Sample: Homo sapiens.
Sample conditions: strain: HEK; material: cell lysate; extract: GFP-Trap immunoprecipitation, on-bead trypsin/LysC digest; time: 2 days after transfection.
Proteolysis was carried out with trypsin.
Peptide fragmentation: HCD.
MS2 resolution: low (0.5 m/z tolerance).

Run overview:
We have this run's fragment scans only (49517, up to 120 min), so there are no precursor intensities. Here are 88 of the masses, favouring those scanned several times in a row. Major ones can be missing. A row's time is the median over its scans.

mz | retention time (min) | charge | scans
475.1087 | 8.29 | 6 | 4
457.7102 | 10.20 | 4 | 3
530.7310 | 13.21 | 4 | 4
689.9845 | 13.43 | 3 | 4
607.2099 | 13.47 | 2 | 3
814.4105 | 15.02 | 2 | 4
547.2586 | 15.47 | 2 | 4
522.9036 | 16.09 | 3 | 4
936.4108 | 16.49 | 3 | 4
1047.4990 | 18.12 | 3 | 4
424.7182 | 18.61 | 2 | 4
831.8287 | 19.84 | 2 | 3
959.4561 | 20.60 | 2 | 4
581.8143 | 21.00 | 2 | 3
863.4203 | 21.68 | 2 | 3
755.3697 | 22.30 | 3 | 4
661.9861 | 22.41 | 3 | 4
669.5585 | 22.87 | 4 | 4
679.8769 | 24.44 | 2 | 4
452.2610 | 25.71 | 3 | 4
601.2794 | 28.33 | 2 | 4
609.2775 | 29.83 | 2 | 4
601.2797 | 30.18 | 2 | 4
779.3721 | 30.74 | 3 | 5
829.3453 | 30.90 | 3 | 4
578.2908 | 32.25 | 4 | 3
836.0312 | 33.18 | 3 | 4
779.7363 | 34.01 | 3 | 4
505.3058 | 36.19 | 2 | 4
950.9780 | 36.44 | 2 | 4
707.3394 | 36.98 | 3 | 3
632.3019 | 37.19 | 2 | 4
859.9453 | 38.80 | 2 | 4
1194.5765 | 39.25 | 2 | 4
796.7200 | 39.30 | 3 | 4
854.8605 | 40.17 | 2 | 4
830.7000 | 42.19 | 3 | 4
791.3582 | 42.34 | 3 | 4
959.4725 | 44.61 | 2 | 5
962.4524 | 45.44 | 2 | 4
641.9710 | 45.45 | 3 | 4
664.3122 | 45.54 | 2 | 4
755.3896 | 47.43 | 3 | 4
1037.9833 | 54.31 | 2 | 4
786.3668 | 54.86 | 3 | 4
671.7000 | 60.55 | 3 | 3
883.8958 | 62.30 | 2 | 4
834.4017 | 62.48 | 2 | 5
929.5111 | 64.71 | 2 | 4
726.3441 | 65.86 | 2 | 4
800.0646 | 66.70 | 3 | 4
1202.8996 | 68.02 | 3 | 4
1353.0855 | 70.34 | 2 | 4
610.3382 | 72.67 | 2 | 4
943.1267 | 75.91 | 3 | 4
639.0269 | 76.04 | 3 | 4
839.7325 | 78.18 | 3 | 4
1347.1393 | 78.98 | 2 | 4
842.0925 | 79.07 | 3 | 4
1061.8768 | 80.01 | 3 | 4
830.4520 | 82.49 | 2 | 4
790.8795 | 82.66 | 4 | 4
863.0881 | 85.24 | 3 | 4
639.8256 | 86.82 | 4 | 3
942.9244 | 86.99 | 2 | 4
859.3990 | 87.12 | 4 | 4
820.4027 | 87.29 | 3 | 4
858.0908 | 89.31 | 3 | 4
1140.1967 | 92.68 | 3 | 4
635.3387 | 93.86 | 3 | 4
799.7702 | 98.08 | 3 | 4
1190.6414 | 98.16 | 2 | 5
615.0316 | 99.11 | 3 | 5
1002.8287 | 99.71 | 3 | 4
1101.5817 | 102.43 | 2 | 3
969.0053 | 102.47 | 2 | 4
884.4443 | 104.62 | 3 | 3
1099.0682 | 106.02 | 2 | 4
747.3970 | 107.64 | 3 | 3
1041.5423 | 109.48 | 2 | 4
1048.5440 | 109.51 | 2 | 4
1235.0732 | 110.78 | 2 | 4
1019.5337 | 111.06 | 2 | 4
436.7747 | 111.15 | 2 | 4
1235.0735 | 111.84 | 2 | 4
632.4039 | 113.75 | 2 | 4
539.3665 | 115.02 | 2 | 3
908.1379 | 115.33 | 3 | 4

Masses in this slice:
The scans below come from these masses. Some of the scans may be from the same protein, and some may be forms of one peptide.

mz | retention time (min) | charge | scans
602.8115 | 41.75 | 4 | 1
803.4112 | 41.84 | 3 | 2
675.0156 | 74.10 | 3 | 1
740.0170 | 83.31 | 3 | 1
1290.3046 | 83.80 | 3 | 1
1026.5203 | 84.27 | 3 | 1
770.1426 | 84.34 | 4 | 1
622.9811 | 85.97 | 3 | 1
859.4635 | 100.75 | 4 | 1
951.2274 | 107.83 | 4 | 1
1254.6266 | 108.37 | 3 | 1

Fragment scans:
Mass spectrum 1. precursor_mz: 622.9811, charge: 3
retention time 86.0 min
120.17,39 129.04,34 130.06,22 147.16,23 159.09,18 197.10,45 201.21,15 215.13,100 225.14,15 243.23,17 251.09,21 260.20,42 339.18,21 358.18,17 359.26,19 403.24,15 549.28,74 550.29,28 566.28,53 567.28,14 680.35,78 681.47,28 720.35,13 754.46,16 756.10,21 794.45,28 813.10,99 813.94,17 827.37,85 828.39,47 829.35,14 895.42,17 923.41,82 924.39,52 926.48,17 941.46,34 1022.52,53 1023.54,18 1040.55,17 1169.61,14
Candidates, best first:
* ELNARPMEVFMCSVLK	highly likely, 90%
Explained peaks: 147.16 is y1; 260.20 is y2; 359.26 is y3; 549.28 is y5; 680.35 is y6; 827.37 is y7; 926.48 is y8; 720.35 is y12(2+); 756.10 is y13(2+); 813.10 is y14(2+); 243.23 is b2; 941.46 is b8; 1040.55 is b9; 129.04 is y1-H2O; 225.14 is b2-H2O; 339.18 is b3-H2O; 566.28 is b5-H2O; 794.45 is b7-H2O; 923.41 is b8-H2O; 1022.52 is b9-H2O; 215.13 is a2; 1169.61 is b10-H2O or y10-NH3; 120.17 is F immonium; 550.29 is y5 M+1; 828.39 is y7 M+1; 924.39 is b8-H2O M+1; 1023.54 is b9-H2O M+1

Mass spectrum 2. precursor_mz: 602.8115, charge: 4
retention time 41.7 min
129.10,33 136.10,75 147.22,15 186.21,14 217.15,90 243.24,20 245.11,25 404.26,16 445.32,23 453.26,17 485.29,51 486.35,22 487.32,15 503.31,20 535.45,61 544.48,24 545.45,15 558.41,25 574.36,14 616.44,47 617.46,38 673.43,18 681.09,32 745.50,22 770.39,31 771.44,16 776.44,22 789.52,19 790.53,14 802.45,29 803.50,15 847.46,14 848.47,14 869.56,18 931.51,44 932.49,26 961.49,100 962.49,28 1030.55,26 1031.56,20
Candidates, best first:
* QQGRYPGVSNYQVEEDIGKLK	highly likely, 90%
Explained peaks: 147.22 is y1; 445.32 is y4; 558.41 is y5; 673.43 is y6; 802.45 is y7; 931.51 is y8; 1030.55 is y9; 544.48 is b10(2+); 129.10 is y1-H2O; 243.24 is y2-NH3; 453.26 is b4-NH3; 770.39 is b7-NH3; 535.45 is b10-H2O(2+) or y14-H2O(3+); 136.10 is Y immonium; 771.44 is b7-NH3 M+1; 803.50 is y7 M+1; 932.49 is y8 M+1; 1031.56 is y9 M+1

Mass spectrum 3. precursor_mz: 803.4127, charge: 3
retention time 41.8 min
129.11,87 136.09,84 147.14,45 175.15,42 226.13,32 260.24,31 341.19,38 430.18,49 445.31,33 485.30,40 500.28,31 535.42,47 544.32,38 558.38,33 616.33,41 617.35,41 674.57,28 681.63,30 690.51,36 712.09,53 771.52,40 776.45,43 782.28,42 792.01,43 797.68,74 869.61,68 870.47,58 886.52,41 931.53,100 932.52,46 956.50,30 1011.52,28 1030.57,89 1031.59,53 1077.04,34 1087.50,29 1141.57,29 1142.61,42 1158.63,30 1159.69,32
Same neutral mass as scan 2, at another charge and at about the same time. Recurring here: scan 2's b10(2+), y1, y4, y5, y8 and y9.
Candidates, best first:
* QQGRYPGVSNYQVEEDIGKLK	almost certain, 99%
Explained peaks: 147.14 is y1; 260.24 is y2; 445.31 is y4; 558.38 is y5; 931.53 is y8; 1030.57 is y9; 1158.63 is y10; 1077.04 is y19(2+); 886.52 is b8; 1087.50 is b10; 544.32 is b10(2+); 1141.57 is y10-NH3; 956.50 is b9-NH3; 129.11 is y1-H2O or b2(2+); 797.68 is prec-H2O(3+); 136.09 is Y immonium; 932.52 is y8 M+1; 1031.59 is y9 M+1

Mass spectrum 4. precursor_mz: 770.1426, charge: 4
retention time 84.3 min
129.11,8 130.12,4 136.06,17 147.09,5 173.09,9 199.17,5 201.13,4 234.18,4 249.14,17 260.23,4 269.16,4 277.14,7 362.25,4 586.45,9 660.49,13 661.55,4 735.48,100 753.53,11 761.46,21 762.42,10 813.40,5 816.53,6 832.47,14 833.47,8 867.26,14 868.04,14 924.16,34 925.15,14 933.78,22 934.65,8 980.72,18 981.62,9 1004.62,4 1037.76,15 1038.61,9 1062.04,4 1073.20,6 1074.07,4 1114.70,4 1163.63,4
Candidates, best first:
* LWGDHGQEALESAHVCLINATATGTEILK	highly likely, 90%
Explained peaks: 147.09 is y1; 260.23 is y2; 660.49 is y6; 761.46 is y7; 832.47 is y8; 933.78 is y9; 1004.62 is y10; 867.26 is b16(2+); 924.16 is b17(2+); 980.72 is b18(2+); 1037.76 is b19(2+); 1073.20 is b20(2+); 129.11 is y1-H2O; 586.45 is y5-NH3; 1114.70 is b21-H2O(2+); 661.55 is y6 M+1; 762.42 is y7 M+1; 833.47 is y8 M+1; 934.65 is y9 M+1

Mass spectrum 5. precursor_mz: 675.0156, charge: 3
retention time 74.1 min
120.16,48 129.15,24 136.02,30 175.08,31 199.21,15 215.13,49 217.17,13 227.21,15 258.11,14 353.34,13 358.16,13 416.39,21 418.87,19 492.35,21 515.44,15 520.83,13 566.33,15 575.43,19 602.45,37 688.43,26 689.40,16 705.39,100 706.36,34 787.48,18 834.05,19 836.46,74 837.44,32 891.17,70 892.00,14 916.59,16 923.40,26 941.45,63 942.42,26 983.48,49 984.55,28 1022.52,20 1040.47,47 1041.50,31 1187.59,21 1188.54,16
Compared with scan 1, this peptide measures about 156.10 Da heavier. Recurring here: that scan's b8 and b9. Shifted by that mass: that scan's y2 to 416.39 (y3 here), y3 to 515.44 (y4 here), y5 to 705.39 (y6 here), y6 to 836.46 (y7 here), y7 to 983.48 (y8 here).
Candidates, best first:
* ELNARPMEVFMCSVLKR	highly likely, 90%
Explained peaks: 175.08 is y1; 416.39 is y3; 515.44 is y4; 258.11 is y4(2+); 602.45 is y5; 705.39 is y6; 353.34 is y6(2+); 836.46 is y7; 418.87 is y7(2+); 983.48 is y8; 492.35 is y8(2+); 834.05 is y14(2+); 891.17 is y15(2+); 941.45 is b8; 1040.47 is b9; 520.83 is b9(2+); 1187.59 is b10; 688.43 is y6-NH3; 566.33 is b5-H2O; 923.40 is b8-H2O; 1022.52 is b9-H2O; 215.13 is a2; 120.16 is F immonium; 706.36 is y6 M+1; 837.44 is y7 M+1; 942.42 is b8 M+1; 984.55 is y8 M+1; 1041.50 is b9 M+1; 1188.54 is b10 M+1

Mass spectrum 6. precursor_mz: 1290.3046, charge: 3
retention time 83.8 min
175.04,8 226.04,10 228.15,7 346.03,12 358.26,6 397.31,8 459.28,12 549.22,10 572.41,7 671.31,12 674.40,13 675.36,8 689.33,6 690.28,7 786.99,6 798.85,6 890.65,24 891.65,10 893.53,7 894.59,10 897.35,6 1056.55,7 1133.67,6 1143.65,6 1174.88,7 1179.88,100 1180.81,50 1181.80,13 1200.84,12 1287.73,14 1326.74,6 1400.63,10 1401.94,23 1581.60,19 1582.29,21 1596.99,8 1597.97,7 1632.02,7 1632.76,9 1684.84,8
Candidates, best first:
* GSVQSFTPSPVEYHSPGLISNSPVLSGSYSSGISSLSR isolated at M+1	about even, 40%
* GSVQSFTPSPVEYHSPGLISN(+0.98)SPVLSGSYSSGISSLSR	less likely, 30%
Explained peaks, assuming the first: 175.04 is y1; 549.22 is y5; 893.53 is y9; 1056.55 is y10; 1143.65 is y11; 572.41 is y11(2+); 1200.84 is y12; 1287.73 is y13; 1400.63 is y14; 1596.99 is y16; 798.85 is y16(2+); 1326.74 is y26(2+); 1581.60 is y31(2+); 1632.02 is y32(2+); 459.28 is b5; 358.26 is y3-NH3; 226.04 is b3-H2O; 689.33 is b7-H2O; 1597.97 is y16 M+1

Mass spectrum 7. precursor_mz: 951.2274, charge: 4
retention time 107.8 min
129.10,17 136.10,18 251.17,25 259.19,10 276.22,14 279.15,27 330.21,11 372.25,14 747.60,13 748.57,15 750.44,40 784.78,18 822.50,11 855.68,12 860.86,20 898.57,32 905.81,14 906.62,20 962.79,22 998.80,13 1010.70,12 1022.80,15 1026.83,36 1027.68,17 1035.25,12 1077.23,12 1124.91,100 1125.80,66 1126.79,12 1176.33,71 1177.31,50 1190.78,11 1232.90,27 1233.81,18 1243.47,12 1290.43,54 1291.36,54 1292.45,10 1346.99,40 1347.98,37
Candidates, best first:
* MFMSELSGNIIDICPVGALTSKPYAFTARPWETR	highly likely, 90%
Explained peaks: 276.22 is y2; 855.68 is y14(2+); 962.79 is y16(2+); 1026.83 is y18(2+); 1124.91 is y20(2+); 750.44 is y20(3+); 1176.33 is y21(2+); 784.78 is y21(3+); 1232.90 is y22(2+); 822.50 is y22(3+); 1290.43 is y23(2+); 860.86 is y23(3+); 1346.99 is y24(2+); 279.15 is b2; 259.19 is y2-NH3; 251.17 is a2; 898.57 is y24(3+) or y7-NH3; 136.10 is Y immonium

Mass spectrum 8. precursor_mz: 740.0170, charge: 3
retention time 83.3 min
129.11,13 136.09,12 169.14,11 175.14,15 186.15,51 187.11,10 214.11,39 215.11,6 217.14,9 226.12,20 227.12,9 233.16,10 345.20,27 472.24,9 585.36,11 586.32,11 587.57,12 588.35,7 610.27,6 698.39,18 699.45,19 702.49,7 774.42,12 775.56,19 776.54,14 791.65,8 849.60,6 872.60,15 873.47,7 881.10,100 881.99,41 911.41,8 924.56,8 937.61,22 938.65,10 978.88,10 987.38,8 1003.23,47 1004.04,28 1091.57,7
Candidates, best first:
* NVMIPIFHDMMDWEQRR	almost certain, 99%
Explained peaks: 175.14 is y1; 774.42 is y5; 702.49 is y10(2+); 881.10 is y13(2+); 937.61 is y14(2+); 1003.23 is y15(2+); 214.11 is b2; 345.20 is b3; 186.15 is a2; 924.56 is a8

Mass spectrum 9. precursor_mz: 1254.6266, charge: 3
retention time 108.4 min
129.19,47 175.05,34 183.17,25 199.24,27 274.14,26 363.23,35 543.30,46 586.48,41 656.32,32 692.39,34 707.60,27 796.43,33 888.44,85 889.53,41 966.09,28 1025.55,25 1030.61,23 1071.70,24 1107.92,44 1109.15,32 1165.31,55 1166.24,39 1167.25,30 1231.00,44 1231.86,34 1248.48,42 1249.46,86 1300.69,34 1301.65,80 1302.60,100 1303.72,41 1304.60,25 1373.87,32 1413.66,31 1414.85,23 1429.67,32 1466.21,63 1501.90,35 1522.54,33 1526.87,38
Candidates, best first:
* MLQEDELRDAVLLVFANKQDMPNAMPVSELTDK isolated at M+1	highly likely, 85%
Explained peaks: 363.23 is y3; 692.39 is y6; 888.44 is y8; 1301.65 is y12; 1373.87 is y25(2+); 1300.69 is b11; 1413.66 is b12; 707.60 is b12(2+); 1526.87 is b13; 1107.92 is b19(2+); 1165.31 is b20(2+); 129.19 is y1-H2O; 1231.00 is b21(2+) or y22(2+); 1248.48 is prec-H2O(3+); 889.53 is y8 M+1; 1414.85 is b12 M+1

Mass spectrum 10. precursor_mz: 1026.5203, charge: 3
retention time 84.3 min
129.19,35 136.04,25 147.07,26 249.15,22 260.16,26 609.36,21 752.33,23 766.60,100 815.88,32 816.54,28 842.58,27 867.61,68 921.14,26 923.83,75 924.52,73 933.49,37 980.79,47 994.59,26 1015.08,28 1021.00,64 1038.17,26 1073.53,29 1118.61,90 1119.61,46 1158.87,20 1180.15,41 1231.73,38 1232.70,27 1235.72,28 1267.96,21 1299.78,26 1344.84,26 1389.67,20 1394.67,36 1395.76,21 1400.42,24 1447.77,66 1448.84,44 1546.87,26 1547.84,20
The same neutral mass as scan 4, at another charge and at about the same time. Shared peaks include that scan's b16(2+), b17(2+), b18(2+), y1, y2 and y9.
Candidates, best first:
* LWGDHGQEALESAHVCLINATATGTEILK	highly likely, 90%
Explained peaks: 147.07 is y1; 260.16 is y2; 933.49 is y9; 1118.61 is y11; 1231.73 is y12; 1344.84 is y13; 1447.77 is y14; 1546.87 is y15; 842.58 is y16(2+); 1389.67 is y27(2+); 609.36 is b5; 994.59 is b9; 1394.67 is b13; 766.60 is b14(2+); 815.88 is b15(2+); 867.61 is b16(2+); 923.83 is b17(2+); 980.79 is b18(2+); 1158.87 is b22(2+); 129.19 is y1-H2O; 1119.61 is y11 M+1; 1232.70 is y12 M+1; 1395.76 is b13 M+1; 1448.84 is y14 M+1; 1547.84 is y15 M+1

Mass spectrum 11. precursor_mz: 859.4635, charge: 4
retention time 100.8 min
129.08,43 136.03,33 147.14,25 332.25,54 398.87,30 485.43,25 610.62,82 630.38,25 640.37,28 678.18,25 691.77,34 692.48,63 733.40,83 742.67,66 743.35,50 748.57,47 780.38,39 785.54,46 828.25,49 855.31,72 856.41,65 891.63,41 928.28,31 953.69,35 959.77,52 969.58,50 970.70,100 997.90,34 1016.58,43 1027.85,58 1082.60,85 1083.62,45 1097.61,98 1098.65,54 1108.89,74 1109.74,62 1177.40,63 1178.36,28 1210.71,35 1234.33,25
Candidates, best first:
* RGDWDILILHYLGLDHIGHISGPNSPLIGQK	almost certain, 99%
Explained peaks: 147.14 is y1; 332.25 is y3; 953.69 is y9; 1097.61 is y11; 1210.71 is y12; 970.70 is y19(2+); 1108.89 is y21(2+); 1177.40 is y22(2+); 630.38 is b5; 743.35 is b6; 969.58 is b8; 485.43 is b8(2+); 1082.60 is b9; 610.62 is b10(2+); 691.77 is b11(2+); 748.57 is b12(2+); 959.77 is b16(2+); 640.37 is b16(3+); 678.18 is b17(3+); 780.38 is b20(3+); 997.90 is b27(3+); 129.08 is a1 or y1-H2O; 828.25 is y16(2+) or b22(3+); 855.31 is prec-H2O(4+); 136.03 is Y immonium; 1083.62 is b9 M+1; 1098.65 is y11 M+1

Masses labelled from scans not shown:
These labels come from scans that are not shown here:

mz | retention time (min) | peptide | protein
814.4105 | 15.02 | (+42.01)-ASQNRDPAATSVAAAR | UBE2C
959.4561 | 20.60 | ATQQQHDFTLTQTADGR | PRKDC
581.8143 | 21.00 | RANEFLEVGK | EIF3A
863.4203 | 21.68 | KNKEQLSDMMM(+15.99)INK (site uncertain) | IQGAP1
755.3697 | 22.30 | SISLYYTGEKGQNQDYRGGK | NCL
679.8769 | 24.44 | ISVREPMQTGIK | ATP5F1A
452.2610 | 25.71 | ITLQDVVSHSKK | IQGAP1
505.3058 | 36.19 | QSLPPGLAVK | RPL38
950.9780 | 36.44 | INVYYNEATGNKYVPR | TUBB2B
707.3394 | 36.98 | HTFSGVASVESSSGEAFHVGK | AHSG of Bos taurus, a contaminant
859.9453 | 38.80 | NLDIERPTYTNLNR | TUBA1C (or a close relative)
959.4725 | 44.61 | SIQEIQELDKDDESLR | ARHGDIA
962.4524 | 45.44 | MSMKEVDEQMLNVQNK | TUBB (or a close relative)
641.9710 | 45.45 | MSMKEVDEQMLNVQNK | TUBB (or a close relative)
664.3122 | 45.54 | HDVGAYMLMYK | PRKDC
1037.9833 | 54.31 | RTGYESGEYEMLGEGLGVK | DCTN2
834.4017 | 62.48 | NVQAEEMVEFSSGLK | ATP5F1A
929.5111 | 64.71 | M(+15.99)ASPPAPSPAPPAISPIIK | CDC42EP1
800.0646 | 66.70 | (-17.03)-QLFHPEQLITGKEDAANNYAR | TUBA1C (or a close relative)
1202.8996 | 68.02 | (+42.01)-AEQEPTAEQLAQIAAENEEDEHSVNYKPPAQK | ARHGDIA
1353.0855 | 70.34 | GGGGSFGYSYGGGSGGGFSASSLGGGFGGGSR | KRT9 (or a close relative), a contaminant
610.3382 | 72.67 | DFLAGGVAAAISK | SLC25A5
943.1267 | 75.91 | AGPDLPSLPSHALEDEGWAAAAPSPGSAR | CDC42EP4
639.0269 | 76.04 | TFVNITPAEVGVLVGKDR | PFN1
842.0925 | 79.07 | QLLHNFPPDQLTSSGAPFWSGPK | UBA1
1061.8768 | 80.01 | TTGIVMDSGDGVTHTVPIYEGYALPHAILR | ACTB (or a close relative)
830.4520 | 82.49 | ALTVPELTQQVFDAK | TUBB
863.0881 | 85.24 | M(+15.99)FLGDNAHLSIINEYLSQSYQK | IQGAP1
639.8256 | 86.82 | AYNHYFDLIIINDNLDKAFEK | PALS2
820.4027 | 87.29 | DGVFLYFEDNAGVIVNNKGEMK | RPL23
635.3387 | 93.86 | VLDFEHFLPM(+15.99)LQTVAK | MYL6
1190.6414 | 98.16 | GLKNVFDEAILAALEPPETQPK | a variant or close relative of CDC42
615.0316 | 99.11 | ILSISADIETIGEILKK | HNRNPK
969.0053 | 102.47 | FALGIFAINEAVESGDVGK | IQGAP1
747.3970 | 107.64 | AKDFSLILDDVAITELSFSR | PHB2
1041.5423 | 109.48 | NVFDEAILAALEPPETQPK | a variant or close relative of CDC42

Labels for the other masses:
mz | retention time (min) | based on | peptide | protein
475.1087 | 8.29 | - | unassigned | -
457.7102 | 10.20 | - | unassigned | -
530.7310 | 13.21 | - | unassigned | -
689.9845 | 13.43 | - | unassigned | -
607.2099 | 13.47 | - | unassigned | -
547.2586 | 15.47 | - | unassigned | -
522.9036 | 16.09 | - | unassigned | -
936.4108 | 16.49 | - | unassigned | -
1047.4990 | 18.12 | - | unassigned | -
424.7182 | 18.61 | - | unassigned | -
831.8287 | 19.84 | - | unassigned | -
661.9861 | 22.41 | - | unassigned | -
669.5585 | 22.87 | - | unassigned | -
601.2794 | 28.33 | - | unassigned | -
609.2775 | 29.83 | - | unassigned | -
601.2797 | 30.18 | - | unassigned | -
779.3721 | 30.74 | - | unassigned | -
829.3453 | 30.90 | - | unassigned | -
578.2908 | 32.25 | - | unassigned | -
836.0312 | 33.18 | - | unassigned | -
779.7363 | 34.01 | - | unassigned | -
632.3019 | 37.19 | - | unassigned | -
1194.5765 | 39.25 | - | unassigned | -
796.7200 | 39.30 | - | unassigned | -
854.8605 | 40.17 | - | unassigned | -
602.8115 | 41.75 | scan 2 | QQGRYPGVSNYQVEEDIGKLK | NAE1
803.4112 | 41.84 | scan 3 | QQGRYPGVSNYQVEEDIGKLK | NAE1
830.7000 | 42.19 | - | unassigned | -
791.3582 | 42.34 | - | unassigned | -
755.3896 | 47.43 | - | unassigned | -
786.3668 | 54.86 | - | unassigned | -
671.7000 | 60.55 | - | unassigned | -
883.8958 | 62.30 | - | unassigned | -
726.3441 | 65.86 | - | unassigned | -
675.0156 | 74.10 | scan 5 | ELNARPMEVFMCSVLKR | SAR1A
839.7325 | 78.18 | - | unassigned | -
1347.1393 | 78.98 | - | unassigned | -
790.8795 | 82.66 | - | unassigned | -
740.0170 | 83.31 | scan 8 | NVMIPIFHDMMDWEQRR | DOCK4
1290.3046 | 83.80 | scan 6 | GSVQSFTPSPVEYHSPGLISNSPVLSGSYSSGISSLSR isolated at M+1 (only a guess) | DOCK4, if the peptide is right
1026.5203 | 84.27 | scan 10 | LWGDHGQEALESAHVCLINATATGTEILK | NAE1
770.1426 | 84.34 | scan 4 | LWGDHGQEALESAHVCLINATATGTEILK | NAE1
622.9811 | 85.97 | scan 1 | ELNARPMEVFMCSVLK | SAR1A
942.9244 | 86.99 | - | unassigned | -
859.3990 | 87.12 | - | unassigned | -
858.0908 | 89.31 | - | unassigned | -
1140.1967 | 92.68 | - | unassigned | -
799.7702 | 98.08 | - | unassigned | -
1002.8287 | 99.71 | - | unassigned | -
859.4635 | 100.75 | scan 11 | RGDWDILILHYLGLDHIGHISGPNSPLIGQK | PIGG
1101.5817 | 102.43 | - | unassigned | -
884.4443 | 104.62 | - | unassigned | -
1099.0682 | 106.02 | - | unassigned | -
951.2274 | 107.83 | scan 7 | MFMSELSGNIIDICPVGALTSKPYAFTARPWETR | NDUFS1
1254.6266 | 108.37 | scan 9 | MLQEDELRDAVLLVFANKQDMPNAMPVSELTDK isolated at M+1 | ARF5
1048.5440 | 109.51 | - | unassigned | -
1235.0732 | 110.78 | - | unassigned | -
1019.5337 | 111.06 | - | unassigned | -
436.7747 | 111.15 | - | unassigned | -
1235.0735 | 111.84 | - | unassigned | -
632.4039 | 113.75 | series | likely a PEG-type polymer or detergent, one of a series with steps of C2H4O | -
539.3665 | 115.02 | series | likely a PEG-type polymer or detergent, one of a series with steps of C2H4O | -
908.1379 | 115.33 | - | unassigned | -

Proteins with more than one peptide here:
- Scans 1 and 5: 2 peptides of Small COPII coat GTPase SAR1A (SAR1A, Q9NR31). These scans cover residues 167-183 of its 198 residues.
- Scans 2, 3, 4 and 10: 2 peptides of NEDD8-activating enzyme E1 regulatory subunit (NAE1, Q13564). These scans cover residues 19-47 and 438-458 of its 534 residues.